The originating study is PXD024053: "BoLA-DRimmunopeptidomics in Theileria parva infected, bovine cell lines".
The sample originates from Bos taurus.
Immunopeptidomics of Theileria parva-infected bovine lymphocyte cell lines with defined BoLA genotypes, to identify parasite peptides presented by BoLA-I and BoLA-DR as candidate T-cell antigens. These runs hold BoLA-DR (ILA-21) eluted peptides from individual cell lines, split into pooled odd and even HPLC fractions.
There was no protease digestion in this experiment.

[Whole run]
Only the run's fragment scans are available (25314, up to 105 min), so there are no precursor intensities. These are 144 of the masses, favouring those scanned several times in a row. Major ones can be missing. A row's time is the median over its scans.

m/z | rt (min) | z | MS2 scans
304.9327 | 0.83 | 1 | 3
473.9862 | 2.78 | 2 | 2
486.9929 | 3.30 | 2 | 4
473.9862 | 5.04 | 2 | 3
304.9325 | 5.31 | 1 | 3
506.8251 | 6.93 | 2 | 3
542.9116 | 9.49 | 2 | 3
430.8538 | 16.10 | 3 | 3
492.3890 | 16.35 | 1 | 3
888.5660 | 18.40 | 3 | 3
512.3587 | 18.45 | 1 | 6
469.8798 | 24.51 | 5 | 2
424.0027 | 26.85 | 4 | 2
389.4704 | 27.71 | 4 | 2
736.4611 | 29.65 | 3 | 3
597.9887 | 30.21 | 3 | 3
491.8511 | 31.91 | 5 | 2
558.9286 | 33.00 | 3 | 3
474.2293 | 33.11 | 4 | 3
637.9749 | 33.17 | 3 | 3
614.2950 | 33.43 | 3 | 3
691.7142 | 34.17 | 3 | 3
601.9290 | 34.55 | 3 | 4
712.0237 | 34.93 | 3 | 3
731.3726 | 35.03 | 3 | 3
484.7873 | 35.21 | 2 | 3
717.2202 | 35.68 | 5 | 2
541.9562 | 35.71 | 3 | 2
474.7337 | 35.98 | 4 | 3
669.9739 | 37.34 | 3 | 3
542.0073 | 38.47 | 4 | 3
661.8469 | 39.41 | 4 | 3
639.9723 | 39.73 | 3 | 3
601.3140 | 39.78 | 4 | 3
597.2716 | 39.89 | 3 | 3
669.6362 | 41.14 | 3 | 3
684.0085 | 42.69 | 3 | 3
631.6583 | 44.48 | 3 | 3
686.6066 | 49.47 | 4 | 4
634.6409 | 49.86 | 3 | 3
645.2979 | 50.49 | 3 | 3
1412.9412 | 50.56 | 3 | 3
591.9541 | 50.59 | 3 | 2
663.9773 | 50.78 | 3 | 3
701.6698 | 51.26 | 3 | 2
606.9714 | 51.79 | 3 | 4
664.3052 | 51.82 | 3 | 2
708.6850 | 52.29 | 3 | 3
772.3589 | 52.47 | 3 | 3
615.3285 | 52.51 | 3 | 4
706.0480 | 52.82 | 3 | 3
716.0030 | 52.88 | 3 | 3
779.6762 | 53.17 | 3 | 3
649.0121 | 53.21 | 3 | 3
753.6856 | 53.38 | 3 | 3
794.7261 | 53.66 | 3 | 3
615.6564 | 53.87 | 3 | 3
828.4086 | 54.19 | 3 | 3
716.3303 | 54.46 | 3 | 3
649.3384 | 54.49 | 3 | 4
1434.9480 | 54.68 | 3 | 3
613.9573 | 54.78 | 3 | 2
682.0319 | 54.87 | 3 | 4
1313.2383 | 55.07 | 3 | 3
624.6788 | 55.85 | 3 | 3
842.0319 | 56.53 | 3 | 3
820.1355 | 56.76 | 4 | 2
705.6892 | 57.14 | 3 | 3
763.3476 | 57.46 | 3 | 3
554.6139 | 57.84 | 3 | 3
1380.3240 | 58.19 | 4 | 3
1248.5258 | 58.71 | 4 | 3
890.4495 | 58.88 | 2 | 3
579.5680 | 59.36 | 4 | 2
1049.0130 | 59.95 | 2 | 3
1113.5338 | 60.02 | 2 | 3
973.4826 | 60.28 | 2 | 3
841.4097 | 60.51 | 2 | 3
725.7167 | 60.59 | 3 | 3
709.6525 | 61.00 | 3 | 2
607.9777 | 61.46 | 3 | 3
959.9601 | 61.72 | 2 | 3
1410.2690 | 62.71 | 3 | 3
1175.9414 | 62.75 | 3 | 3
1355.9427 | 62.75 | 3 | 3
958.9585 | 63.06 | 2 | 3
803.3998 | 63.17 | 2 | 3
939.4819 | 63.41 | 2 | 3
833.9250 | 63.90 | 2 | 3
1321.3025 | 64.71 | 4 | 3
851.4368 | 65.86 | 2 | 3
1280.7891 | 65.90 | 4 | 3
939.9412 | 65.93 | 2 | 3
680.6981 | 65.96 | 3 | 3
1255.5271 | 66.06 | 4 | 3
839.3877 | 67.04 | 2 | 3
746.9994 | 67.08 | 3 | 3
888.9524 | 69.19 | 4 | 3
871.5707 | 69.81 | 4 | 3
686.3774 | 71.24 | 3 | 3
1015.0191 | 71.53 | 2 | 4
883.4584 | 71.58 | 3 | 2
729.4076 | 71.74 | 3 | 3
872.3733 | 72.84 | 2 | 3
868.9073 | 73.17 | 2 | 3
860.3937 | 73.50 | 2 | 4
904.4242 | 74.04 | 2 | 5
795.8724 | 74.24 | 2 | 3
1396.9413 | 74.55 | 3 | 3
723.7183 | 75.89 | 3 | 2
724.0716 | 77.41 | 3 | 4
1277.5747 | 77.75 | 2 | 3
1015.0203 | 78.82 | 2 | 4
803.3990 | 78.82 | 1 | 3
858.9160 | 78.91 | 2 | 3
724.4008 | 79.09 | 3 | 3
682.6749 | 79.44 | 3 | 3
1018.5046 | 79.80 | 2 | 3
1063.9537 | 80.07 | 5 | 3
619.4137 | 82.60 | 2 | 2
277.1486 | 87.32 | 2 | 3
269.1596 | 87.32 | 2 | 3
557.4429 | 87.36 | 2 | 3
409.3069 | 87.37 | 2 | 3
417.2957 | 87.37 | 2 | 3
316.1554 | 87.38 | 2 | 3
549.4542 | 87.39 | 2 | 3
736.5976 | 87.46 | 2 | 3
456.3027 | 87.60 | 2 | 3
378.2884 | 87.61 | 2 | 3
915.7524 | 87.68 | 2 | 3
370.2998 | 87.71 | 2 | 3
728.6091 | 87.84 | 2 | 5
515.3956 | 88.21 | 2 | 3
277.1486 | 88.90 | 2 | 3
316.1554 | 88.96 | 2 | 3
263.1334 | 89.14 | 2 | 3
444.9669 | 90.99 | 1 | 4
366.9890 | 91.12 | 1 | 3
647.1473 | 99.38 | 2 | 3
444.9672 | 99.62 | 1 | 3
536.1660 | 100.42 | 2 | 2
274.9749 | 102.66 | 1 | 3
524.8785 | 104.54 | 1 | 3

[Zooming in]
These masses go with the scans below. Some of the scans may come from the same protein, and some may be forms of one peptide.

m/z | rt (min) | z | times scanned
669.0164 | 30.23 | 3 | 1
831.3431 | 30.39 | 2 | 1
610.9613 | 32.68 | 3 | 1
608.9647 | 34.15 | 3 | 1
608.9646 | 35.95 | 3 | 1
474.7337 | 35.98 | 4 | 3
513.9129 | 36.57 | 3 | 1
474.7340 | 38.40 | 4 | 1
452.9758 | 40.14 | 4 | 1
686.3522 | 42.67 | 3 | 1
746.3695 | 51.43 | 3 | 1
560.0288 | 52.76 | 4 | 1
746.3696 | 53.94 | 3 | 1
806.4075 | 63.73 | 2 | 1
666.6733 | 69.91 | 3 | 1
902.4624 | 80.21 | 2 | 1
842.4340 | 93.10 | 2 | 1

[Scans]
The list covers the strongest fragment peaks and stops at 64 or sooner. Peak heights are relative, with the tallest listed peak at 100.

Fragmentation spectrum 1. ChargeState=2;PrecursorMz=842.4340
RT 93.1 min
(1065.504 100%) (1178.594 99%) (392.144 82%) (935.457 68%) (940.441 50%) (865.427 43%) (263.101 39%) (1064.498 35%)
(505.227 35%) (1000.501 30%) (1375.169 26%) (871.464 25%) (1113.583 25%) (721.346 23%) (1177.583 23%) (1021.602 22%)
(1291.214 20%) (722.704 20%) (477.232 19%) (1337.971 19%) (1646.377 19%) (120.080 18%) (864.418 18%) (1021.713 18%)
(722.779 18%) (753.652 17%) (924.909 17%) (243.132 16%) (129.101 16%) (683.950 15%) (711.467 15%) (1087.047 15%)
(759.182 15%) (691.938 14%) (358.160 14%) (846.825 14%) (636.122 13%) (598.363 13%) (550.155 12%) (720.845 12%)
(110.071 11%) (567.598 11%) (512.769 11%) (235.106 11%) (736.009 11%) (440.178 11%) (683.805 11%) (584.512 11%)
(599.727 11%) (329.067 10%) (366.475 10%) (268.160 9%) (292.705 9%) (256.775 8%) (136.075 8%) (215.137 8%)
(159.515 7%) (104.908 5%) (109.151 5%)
ID: no peptide assigned

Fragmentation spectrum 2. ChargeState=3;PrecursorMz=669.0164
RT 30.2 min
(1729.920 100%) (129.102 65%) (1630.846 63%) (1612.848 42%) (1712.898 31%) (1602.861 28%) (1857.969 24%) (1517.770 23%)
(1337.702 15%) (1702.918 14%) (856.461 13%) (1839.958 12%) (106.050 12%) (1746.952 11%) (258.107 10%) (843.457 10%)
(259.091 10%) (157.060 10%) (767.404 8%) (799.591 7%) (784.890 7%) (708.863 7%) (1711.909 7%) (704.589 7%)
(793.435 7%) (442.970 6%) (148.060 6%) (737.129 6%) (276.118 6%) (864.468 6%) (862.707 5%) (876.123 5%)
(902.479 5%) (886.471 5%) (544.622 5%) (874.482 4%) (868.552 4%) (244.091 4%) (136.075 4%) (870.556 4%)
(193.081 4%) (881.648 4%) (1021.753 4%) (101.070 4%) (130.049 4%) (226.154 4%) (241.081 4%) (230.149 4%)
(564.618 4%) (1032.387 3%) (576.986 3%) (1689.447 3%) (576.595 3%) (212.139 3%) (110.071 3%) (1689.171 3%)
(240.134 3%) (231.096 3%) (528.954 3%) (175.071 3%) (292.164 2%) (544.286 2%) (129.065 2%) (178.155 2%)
ID: EEYKKEQAINRAGIVQE, probability 0.90
Protein: Small integral membrane protein 20 (SMIM20, F1MDB2)
Matched peaks: 148.060 y1+; 276.118 y2+; 886.471 y8+; 1746.952 y15+; 259.091 b2+; 1517.770 b13+; 1630.846 b14+; 1729.920 b15+; 1857.969 b16+; 130.049 y1-H2O+; 258.107 y2-H2O+; 241.081 b2-H2O+; 1612.848 b14-H2O+; 1711.909 b15-H2O+; 1712.898 b15-NH3+; 856.461 b15-H2O++; 1839.958 b16-H2O+; 231.096 a2+; 1602.861 a14+; 129.065 AG internal; 292.164 YK internal; 101.070 Imm-Q; 136.075 Imm-Y

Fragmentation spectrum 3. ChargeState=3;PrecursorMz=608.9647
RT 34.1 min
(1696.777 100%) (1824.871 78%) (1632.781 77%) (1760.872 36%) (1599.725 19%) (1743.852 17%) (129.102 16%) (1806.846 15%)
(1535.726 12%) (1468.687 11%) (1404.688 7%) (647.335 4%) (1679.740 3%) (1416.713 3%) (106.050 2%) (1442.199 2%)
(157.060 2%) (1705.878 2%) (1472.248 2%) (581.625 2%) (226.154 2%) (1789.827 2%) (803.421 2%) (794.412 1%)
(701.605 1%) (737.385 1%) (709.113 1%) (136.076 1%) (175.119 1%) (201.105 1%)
ID: KPMSQMRM[Oxidation]ATPMLMR, probability 0.50; alternatively KPMSQM[Oxidation]RMATPMLMR, probability 0.35
Same sequence; the site is what is uncertain.
Protein: Ia antigen-associated invariant chain (CD74, A0A3Q1MEG8)
Matched peaks under the best match: 175.119 y1+; 647.335 y5+; 1468.687 y12+; 1599.725 y13+; 1696.777 y14+; 226.154 b2+; 1404.688 y12-CH4SO+; 1535.726 y13-CH4SO+; 1632.781 y14-CH4SO+; 1679.740 y14-NH3+; 1824.871 prec+

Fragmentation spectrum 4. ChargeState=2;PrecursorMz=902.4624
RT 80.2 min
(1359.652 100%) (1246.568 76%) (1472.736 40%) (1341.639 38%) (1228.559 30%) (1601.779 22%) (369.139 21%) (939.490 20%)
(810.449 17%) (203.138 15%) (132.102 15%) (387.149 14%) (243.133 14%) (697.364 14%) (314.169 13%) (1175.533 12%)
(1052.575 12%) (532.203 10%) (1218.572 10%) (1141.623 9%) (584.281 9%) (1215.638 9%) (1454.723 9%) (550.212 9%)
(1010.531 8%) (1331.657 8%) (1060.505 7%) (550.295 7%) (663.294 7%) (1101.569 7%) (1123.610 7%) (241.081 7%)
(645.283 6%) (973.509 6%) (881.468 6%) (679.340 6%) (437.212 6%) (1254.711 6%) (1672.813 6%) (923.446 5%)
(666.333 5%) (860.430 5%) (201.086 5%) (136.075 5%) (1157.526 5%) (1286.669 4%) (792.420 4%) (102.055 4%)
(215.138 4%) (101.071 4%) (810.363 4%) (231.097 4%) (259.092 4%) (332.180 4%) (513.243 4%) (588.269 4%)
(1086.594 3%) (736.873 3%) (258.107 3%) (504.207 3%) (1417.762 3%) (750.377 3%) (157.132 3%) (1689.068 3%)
ID: EEQYIFIHDALLEAI, probability 0.99
Protein: Receptor-type tyrosine-protein phosphatase gamma (PTPRG, G3MXS7)
Matched peaks: 132.102 y1+; 203.138 y2+; 332.180 y3+; 881.468 y8+; 1141.623 y10+; 1254.711 y11+; 1417.762 y12+; 259.092 b2+; 387.149 b3+; 550.212 b4+; 663.294 b5+; 810.363 b6+; 923.446 b7+; 1060.505 b8+; 1175.533 b9+; 588.269 b9++; 1246.568 b10+; 1359.652 b11+; 1472.736 b12+; 736.873 b12++; 1601.779 b13+; 1672.813 b14+; 314.169 y3-H2O+; 1123.610 y10-H2O+; 241.081 b2-H2O+; 369.139 b3-H2O+; 532.203 b4-H2O+; 645.283 b5-H2O+; 1157.526 b9-H2O+; 1228.559 b10-H2O+; 1341.639 b11-H2O+; 1454.723 b12-H2O+; 102.055 a1+; 231.097 a2+; 1218.572 a10+; 1331.657 a11+; 201.086 EA internal; 215.138 LE-CO internal; 243.133 LE internal; 258.107 EQ internal; 437.212 IHDA internal; 513.243 FIHD internal; 101.071 Imm-Q; 136.075 Imm-Y

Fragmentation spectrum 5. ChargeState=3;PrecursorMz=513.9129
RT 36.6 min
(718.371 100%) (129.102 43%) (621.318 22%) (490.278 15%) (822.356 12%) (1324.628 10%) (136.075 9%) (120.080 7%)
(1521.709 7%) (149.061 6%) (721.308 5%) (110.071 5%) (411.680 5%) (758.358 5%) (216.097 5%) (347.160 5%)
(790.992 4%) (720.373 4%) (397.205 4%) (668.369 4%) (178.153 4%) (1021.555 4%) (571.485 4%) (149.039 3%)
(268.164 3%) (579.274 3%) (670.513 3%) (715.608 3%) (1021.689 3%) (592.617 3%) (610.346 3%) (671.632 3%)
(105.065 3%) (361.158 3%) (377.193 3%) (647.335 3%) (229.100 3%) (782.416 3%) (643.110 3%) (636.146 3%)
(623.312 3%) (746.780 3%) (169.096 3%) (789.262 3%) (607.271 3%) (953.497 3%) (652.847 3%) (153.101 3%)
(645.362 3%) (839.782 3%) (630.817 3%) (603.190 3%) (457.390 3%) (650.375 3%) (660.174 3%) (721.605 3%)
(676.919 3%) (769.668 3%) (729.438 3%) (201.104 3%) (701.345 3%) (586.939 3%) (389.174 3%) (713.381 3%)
ID: SQMRM[Oxidation]ATPMLMRA, probability 0.50; alternatively SQM[Oxidation]RMATPMLMRA, probability 0.45
Same sequence; the site is what is uncertain.
Protein: Ia antigen-associated invariant chain (CD74, A0A3Q1MEG8)
Matched peaks under the best match: 377.193 y3+; 490.278 y4+; 621.318 y5+; 718.371 y6+; 1324.628 y11+; 216.097 b2+; 721.308 b6+; 361.158 b6++; 822.356 b7+; 411.680 b7++; 701.345 y6-NH3+; 758.358 b7-CH4SO+; 201.104 PM-CO internal; 229.100 PM internal

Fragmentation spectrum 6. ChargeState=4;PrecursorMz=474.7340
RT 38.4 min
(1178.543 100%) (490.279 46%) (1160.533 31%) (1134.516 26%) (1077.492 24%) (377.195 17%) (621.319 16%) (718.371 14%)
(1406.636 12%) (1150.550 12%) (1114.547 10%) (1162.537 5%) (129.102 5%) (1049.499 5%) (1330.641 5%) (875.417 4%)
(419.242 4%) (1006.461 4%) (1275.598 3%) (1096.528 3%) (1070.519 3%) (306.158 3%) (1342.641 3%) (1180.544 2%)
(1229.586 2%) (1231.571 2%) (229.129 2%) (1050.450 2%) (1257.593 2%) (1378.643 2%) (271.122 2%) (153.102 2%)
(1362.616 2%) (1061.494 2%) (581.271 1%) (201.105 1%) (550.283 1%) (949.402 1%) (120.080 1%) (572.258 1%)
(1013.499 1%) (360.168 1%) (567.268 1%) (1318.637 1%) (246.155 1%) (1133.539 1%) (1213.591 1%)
ID: KPM[Oxidation]SQMRMATPMLMRA, probability 0.50; alternatively KPMSQM[Oxidation]RMATPMLMRA, probability 0.30; alternatively KPMSQMRM[Oxidation]ATPMLMRA, probability 0.15
Same sequence; the site is what is uncertain.
Protein: Ia antigen-associated invariant chain (CD74, A0A3Q1MEG8)
Matched peaks under the best match: 246.155 y2+; 377.195 y3+; 490.279 y4+; 621.319 y5+; 718.371 y6+; 875.417 b7+; 1006.461 b8+; 1077.492 b9+; 1178.543 b10+; 1275.598 b11+; 1406.636 b12+; 229.129 y2-NH3+; 1013.499 b9-CH4SO+; 1114.547 b10-CH4SO+; 1160.533 b10-H2O+; 1257.593 b11-H2O+; 1342.641 b12-CH4SO+; 1049.499 a9+; 1150.550 a10+; 1378.643 a12+

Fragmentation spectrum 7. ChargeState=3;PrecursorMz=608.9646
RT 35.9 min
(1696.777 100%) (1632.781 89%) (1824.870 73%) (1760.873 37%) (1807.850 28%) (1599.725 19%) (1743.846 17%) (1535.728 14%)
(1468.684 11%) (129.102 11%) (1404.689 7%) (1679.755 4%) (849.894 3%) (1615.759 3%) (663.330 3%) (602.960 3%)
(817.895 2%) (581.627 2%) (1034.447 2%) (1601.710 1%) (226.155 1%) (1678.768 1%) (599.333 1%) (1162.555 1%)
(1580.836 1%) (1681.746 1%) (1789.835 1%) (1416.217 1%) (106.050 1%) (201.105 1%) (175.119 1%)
ID: KPMSQMRMATPM[Oxidation]LMR, probability 0.55; alternatively KPMSQMRMATPMLM[Oxidation]R, probability 0.30
Same sequence; the site is what is uncertain.
Protein: Ia antigen-associated invariant chain (CD74, A0A3Q1MEG8)
Matched peaks under the best match: 175.119 y1+; 663.330 y5+; 1468.684 y12+; 1599.725 y13+; 1696.777 y14+; 226.155 b2+; 1162.555 b10+; 599.333 y5-CH4SO+; 1404.689 y12-CH4SO+; 1535.728 y13-CH4SO+; 1632.781 y14-CH4SO+; 1678.768 y14-H2O+; 1679.755 y14-NH3+; 602.960 prec-H2O+++; 1824.870 prec+

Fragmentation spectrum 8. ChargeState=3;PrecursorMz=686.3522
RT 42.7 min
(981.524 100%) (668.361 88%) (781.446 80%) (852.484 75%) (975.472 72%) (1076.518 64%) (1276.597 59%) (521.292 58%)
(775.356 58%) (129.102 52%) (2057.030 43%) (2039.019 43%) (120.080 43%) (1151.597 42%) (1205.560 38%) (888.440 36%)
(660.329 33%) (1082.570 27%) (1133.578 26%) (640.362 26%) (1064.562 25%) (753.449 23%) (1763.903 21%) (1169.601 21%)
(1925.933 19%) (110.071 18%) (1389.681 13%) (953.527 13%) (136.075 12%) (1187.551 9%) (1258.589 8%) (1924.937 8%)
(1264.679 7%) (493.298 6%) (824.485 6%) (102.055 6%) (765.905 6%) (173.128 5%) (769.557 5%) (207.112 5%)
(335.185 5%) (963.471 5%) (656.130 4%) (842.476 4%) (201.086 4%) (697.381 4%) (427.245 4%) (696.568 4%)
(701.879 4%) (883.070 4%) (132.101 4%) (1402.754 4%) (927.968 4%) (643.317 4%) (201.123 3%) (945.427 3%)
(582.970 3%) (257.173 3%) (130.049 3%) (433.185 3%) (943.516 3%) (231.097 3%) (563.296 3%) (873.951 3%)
ID: LRNHFLAETSIDNREEL, probability 0.99
Protein: Phospholipid-transporting ATPase (ATP10D, A0A3Q1M6H4)
Matched peaks: 132.101 y1+; 660.329 y5+; 775.356 y6+; 888.440 y7+; 975.472 y8+; 1076.518 y9+; 1205.560 y10+; 1276.597 y11+; 1389.681 y12+; 521.292 b4+; 668.361 b5+; 781.446 b6+; 852.484 b7+; 981.524 b8+; 1082.570 b9+; 1169.601 b10+; 1925.933 b16+; 963.471 b16++; 1187.551 y10-H2O+; 1258.589 y11-H2O+; 1064.562 b9-H2O+; 1151.597 b10-H2O+; 1264.679 b11-H2O+; 493.298 a4+; 640.362 a5+; 753.449 a6+; 824.485 a7+; 953.527 a8+; 2057.030 prec+; 173.128 SI-CO internal; 201.086 AE internal; 201.123 SI internal; 231.097 ET internal; 102.055 Imm-E; 110.071 Imm-H; 120.080 Imm-F

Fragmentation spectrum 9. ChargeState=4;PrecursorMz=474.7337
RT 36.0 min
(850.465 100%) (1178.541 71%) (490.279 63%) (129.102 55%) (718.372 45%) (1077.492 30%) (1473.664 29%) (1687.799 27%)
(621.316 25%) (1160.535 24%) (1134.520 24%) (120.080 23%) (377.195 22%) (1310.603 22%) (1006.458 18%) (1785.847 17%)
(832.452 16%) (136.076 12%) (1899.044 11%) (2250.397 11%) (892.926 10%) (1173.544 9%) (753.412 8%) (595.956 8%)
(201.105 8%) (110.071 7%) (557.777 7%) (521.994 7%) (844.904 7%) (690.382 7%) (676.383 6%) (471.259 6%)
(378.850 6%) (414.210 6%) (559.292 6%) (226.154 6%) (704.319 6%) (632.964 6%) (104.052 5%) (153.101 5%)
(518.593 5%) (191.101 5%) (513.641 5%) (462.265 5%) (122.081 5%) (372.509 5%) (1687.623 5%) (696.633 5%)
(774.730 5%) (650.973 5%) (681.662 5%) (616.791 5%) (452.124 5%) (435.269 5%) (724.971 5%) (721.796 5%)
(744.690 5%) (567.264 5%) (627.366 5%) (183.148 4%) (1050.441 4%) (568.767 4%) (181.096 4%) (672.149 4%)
ID: KPMSQM[Oxidation]RMATPMLMRA, probability 0.40; alternatively KPM[Oxidation]SQMRMATPMLMRA, probability 0.35; alternatively KPMSQMRM[Oxidation]ATPMLMRA, probability 0.10
Same sequence; the site is what is uncertain.
Protein: Ia antigen-associated invariant chain (CD74, A0A3Q1MEG8)
Matched peaks under the best match: 377.195 y3+; 490.279 y4+; 621.316 y5+; 718.372 y6+; 226.154 b2+; 1006.458 b8+; 1077.492 b9+; 1178.541 b10+; 1160.535 b10-H2O+; 104.052 Imm-M

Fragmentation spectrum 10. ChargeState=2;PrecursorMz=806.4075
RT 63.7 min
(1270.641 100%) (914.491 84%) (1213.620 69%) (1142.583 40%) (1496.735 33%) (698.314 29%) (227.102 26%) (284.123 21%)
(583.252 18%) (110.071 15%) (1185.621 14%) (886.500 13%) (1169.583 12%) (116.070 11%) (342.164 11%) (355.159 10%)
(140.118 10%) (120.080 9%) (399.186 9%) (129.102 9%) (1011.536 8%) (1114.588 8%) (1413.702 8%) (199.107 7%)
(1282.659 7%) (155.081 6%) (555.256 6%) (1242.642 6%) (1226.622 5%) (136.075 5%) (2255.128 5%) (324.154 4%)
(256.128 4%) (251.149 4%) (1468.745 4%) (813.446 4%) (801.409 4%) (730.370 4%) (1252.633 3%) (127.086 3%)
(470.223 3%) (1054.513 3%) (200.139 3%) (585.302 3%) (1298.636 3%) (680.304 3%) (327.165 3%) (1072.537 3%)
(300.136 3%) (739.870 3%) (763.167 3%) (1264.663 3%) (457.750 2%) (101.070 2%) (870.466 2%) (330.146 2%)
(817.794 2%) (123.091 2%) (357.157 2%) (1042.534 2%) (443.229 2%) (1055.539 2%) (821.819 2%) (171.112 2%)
ID: TPMLMRALPMAGPEP, probability 0.99
Protein: Ia antigen-associated invariant chain (CD74, A0A3Q1MEG8)
Matched peaks: 116.070 y1+; 342.164 y3+; 399.186 y4+; 470.223 y5+; 698.314 y7+; 1169.583 y11+; 1282.659 y12+; 1413.702 y13+; 199.107 b2+; 330.146 b3+; 443.229 b4+; 730.370 b6+; 801.409 b7+; 914.491 b8+; 457.750 b8++; 1011.536 b9+; 1142.583 b10+; 1213.620 b11+; 1270.641 b12+; 1496.735 b14+; 227.102 y2-H2O+; 324.154 y3-H2O+; 583.252 y6-H2O+; 680.304 y7-H2O+; 1252.633 b12-H2O+; 739.870 b14-H2O++; 171.112 a2+; 886.500 a8+; 1114.588 a10+; 1185.621 a11+; 1242.642 a12+; 1468.745 a14+; 127.086 GP-CO internal; 155.081 GP internal; 284.123 GPE internal; 300.136 PMA internal; 355.159 AGPE internal; 357.157 PMAG internal

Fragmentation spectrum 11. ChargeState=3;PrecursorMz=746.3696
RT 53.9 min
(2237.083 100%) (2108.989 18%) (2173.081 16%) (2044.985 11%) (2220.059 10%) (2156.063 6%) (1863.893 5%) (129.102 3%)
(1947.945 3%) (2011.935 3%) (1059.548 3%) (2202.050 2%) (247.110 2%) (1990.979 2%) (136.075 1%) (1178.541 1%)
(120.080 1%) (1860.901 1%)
ID: KPMSQMRM[Oxidation]ATPMLMRALPM, probability 0.25; alternatively KPMSQM[Oxidation]RMATPMLMRALPM, probability 0.20; alternatively KPM[Oxidation]SQMRMATPMLMRALPM, probability 0.15
Same sequence; the site is what is uncertain.
Protein: Ia antigen-associated invariant chain (CD74, A0A3Q1MEG8), if the peptide is right
Matched peaks under the best match: 247.110 y2+; 1059.548 y9+; 2011.935 y17+; 2108.989 y18+; 1178.541 b10+; 1990.979 b17+; 1947.945 y17-CH4SO+; 2044.985 y18-CH4SO+; 2237.083 prec+

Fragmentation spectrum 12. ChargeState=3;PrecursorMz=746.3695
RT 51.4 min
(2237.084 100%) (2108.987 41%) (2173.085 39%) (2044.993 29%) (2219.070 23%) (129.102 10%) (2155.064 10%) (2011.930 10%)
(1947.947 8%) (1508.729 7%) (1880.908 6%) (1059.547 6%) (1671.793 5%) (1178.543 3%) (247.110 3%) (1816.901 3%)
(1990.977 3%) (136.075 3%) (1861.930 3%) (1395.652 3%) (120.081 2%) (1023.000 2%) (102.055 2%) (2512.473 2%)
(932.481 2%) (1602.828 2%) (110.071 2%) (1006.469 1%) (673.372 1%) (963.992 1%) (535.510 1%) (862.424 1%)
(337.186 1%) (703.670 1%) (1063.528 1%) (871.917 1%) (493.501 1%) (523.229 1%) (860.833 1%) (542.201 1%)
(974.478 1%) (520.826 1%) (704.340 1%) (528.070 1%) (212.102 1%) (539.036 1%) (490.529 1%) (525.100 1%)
ID: KPMSQMRM[Oxidation]ATPMLMRALPM, probability 0.40; alternatively KPMSQM[Oxidation]RMATPMLMRALPM, probability 0.35; alternatively KPM[Oxidation]SQMRMATPMLMRALPM, probability 0.10
Same sequence; the site is what is uncertain.
Protein: Ia antigen-associated invariant chain (CD74, A0A3Q1MEG8)
Matched peaks under the best match: 247.110 y2+; 1059.547 y9+; 1880.908 y16+; 2011.930 y17+; 2108.987 y18+; 703.670 y18+++; 1178.543 b10+; 1990.977 b17+; 1816.901 y16-CH4SO+; 1947.947 y17-CH4SO+; 2044.993 y18-CH4SO+; 2237.084 prec+

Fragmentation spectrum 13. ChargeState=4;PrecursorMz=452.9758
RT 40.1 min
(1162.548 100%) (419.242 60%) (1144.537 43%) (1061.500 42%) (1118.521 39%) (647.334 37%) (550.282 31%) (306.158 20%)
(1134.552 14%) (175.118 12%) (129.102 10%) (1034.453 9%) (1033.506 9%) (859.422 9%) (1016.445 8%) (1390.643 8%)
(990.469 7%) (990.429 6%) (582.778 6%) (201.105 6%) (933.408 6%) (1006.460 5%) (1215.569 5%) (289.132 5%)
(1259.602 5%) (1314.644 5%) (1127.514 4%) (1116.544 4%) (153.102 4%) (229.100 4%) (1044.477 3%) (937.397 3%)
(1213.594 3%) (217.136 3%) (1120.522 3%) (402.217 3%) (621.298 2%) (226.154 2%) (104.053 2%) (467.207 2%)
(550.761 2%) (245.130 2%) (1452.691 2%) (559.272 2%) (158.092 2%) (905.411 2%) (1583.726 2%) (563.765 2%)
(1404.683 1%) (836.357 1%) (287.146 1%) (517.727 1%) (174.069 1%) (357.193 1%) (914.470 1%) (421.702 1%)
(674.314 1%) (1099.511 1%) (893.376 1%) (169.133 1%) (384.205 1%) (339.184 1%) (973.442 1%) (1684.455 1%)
ID: KPMSQMRMATPMLMR, probability 0.99
Protein: Ia antigen-associated invariant chain (CD74, A0A3Q1MEG8)
Matched peaks: 175.118 y1+; 306.158 y2+; 419.242 y3+; 550.282 y4+; 647.334 y5+; 1452.691 y12+; 1583.726 y13+; 226.154 b2+; 357.193 b3+; 859.422 b7+; 287.146 b7+++; 990.469 b8+; 1061.500 b9+; 1162.548 b10+; 1259.602 b11+; 1390.643 b12+; 158.092 y1-NH3+; 289.132 y2-NH3+; 402.217 y3-NH3+; 339.184 b3-H2O+; 421.702 b7-NH3++; 973.442 b8-NH3+; 1044.477 b9-NH3+; 1144.537 b10-H2O+; 621.298 b11-H2O++; 1033.506 a9+; 1134.552 a10+; 201.105 PM-CO internal; 217.136 ML-CO internal; 229.100 PM internal; 245.130 ML internal; 104.053 Imm-M

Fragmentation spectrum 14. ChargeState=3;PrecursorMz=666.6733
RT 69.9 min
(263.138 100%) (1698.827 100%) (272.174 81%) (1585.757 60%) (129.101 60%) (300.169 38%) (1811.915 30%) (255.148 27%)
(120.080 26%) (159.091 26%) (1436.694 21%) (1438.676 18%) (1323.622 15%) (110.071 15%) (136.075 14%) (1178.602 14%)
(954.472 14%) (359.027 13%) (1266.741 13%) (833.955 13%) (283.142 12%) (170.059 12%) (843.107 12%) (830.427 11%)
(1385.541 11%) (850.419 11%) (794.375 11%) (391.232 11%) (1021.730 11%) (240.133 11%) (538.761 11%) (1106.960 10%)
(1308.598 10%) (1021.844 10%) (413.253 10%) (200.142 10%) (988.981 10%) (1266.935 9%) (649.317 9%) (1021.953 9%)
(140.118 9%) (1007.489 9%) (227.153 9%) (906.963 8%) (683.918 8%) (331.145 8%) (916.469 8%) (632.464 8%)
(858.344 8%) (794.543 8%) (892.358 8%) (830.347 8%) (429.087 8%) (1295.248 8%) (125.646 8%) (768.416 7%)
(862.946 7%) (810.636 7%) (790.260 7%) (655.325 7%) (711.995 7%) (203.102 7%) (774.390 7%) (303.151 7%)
ID: WLLFEMSKNSLEEKPF, probability 0.99
Protein: Ia antigen-associated invariant chain (CD74, A0A3Q1MEG8)
Matched peaks: 263.138 y2+; 391.232 y3+; 649.317 y5+; 1178.602 y10+; 655.325 y11++; 1438.676 y12+; 1585.757 y13+; 1698.827 y14+; 1811.915 y15+; 300.169 b2+; 413.253 b3+; 272.174 a2+; 120.080 Imm-F; 159.091 Imm-W

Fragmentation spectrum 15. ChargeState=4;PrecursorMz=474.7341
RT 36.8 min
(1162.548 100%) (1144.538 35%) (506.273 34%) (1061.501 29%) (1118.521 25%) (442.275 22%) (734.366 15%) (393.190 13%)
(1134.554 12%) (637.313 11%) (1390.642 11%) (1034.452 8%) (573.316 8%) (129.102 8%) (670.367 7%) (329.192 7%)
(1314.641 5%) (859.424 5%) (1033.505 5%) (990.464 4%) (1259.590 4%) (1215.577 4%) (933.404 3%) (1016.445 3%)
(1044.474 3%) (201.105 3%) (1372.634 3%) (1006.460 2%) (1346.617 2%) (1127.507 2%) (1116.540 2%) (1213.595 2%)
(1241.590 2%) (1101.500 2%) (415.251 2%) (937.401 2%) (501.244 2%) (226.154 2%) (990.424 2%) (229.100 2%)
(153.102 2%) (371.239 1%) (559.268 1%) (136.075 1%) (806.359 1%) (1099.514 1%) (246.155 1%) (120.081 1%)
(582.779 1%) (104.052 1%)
Compared with scan 13, the neutral mass is about 87.03 Da heavier. Shared peaks include scan 13's b2+, b7+, b8+, b9+, b10+, b11+ and b12+. Shifted by that mass: that scan's y2+ to 393.190 (y3+ here), y3+ to 506.273 (y4+ here), y4+ to 637.313 (y5+ here), y5+ to 734.366 (y6+ here).
ID: KPMSQMRMATPMLM[Oxidation]RA, probability 0.99
Protein: Ia antigen-associated invariant chain (CD74, A0A3Q1MEG8)
Matched peaks: 246.155 y2+; 393.190 y3+; 506.273 y4+; 637.313 y5+; 734.366 y6+; 226.154 b2+; 859.424 b7+; 990.464 b8+; 1061.501 b9+; 1162.548 b10+; 1259.590 b11+; 1390.642 b12+; 329.192 y3-CH4SO+; 442.275 y4-CH4SO+; 573.316 y5-CH4SO+; 670.367 y6-CH4SO+; 1044.474 b9-NH3+; 1144.538 b10-H2O+; 1241.590 b11-H2O+; 1372.634 b12-H2O+; 1033.505 a9+; 1134.554 a10+; 201.105 PM-CO internal; 229.100 PM internal; 104.052 Imm-M

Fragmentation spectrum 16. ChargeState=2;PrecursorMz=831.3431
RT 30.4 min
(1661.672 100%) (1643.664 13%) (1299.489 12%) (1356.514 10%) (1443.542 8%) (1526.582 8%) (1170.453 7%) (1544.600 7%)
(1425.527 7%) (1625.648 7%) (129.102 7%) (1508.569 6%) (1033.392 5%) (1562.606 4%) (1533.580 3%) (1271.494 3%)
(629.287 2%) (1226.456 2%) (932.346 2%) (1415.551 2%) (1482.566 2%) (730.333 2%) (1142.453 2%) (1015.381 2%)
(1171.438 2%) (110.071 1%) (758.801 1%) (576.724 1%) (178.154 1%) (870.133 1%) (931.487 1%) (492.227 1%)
ID: KGICCDSENYGSEGLS, probability 0.60
Protein: Zinc finger ZZ-type containing 3 (ZZZ3, A0ABI0P3Q8), if the peptide is right
Matched peaks: 492.227 y5+; 1533.580 y15+; 1170.453 b11+; 1443.542 b14+; 932.346 b9-H2O+; 576.724 b11-H2O++; 1425.527 b14-H2O+; 1142.453 a11+; 1415.551 a14+; 1661.672 prec+

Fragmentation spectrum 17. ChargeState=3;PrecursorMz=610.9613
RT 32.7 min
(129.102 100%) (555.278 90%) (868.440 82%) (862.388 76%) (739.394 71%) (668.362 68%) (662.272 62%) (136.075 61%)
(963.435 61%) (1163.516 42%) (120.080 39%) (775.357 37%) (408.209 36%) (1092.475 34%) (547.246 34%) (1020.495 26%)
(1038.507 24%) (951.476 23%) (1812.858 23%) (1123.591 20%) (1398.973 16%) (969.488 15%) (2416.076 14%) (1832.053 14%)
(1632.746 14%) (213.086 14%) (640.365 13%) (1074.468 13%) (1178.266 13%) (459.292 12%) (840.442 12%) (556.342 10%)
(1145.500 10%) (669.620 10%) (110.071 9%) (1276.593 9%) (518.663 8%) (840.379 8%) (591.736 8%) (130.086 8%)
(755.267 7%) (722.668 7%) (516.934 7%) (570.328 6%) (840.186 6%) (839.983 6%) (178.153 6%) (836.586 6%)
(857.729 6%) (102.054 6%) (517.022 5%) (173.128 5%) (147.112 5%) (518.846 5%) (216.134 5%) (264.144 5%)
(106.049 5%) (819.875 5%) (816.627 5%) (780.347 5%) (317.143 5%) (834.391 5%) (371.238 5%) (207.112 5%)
Against scan 8, the neutral mass is about 226.17 Da lighter. Shifted by that mass: that scan's b6+ to 555.278 (b4+ here), y7+ to 662.272 (y5+ here), y12+ to 1163.516 (y10+ here).
ID: RNHFLAETSIDNREE, probability 0.99
Protein: Phospholipid-transporting ATPase (ATP10D, A0A3Q1M6H4)
Matched peaks: 547.246 y4+; 662.272 y5+; 775.357 y6+; 862.388 y7+; 963.435 y8+; 1092.475 y9+; 1163.516 y10+; 1276.593 y11+; 408.209 b3+; 555.278 b4+; 668.362 b5+; 739.394 b6+; 868.440 b7+; 969.488 b8+; 1074.468 y9-H2O+; 1145.500 y10-H2O+; 951.476 b8-H2O+; 1038.507 b9-H2O+; 640.365 a5+; 840.442 a7+; 102.054 Imm-E; 110.071 Imm-H; 120.080 Imm-F

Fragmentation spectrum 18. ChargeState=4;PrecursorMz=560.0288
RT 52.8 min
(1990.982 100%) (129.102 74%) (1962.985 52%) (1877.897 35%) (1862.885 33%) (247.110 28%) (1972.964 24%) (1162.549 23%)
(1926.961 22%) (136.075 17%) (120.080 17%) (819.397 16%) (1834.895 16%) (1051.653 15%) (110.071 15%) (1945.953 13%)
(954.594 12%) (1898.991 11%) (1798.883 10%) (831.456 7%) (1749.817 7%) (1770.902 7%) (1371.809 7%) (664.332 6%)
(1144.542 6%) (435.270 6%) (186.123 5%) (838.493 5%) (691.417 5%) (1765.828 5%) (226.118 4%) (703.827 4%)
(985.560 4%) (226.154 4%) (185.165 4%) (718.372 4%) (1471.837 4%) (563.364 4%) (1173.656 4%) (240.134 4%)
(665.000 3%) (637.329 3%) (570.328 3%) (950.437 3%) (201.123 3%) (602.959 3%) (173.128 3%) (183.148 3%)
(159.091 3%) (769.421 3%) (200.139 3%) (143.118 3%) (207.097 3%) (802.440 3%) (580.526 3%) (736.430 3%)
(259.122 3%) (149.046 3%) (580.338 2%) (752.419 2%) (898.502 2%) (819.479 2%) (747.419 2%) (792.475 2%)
ID: KPMSQMRMATPM[Oxidation]LMRALPM, probability 0.90
Protein: Ia antigen-associated invariant chain (CD74, A0A3Q1MEG8)
Matched peaks: 247.110 y2+; 718.372 y6+; 831.456 y7+; 226.154 b2+; 1162.549 b10+; 703.827 b12++; 602.959 b15+++; 1877.897 b16+; 1990.982 b17+; 664.332 b17+++; 1862.885 y16-H2O+; 1144.542 b10-H2O+; 1972.964 b17-H2O+; 1962.985 a17+

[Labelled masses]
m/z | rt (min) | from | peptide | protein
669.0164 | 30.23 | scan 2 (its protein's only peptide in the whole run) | EEYKKEQAINRAGIVQE | SMIM20 (rests on one peptide)
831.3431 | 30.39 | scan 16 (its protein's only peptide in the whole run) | KGICCDSENYGSEGLS (uncertain) | ZZZ3, if the peptide is right (rests on one peptide)
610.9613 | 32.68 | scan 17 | RNHFLAETSIDNREE | ATP10D
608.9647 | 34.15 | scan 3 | KPMSQMRM[Oxidation]ATPMLMR (site uncertain) | CD74
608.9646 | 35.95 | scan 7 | KPMSQMRMATPM[Oxidation]LMR (site uncertain) | CD74
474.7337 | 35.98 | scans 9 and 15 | KPMSQMRMATPMLM[Oxidation]RA | CD74
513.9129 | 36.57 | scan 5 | SQMRM[Oxidation]ATPMLMRA (site uncertain) | CD74
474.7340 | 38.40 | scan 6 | KPM[Oxidation]SQMRMATPMLMRA (site uncertain) | CD74
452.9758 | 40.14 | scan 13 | KPMSQMRMATPMLMR | CD74
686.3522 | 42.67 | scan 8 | LRNHFLAETSIDNREEL | ATP10D
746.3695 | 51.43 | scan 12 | KPMSQMRM[Oxidation]ATPMLMRALPM (site uncertain) | CD74
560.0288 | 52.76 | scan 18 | KPMSQMRMATPM[Oxidation]LMRALPM | CD74
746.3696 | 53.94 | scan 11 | KPMSQMRM[Oxidation]ATPMLMRALPM (only a guess) | CD74, if the peptide is right
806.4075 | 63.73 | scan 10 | TPMLMRALPMAGPEP | CD74
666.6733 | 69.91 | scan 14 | WLLFEMSKNSLEEKPF | CD74
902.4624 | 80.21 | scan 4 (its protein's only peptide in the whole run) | EEQYIFIHDALLEAI | PTPRG (rests on one peptide)
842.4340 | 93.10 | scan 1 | unknown | -

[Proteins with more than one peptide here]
- Scans 3, 5, 6, 7, 9, 10, 12, 13, 14, 15 and 18: 6 peptides of Ia antigen-associated invariant chain (CD74, A0A3Q1MEG8). These scans cover residues 86-109 and 170-185 of its 268 residues. Scan 11 may belong here too.
- Scans 8 and 17: 2 peptides of Phospholipid-transporting ATPase (ATP10D, A0A3Q1M6H4). These scans cover residues 867-883 of its 1432 residues.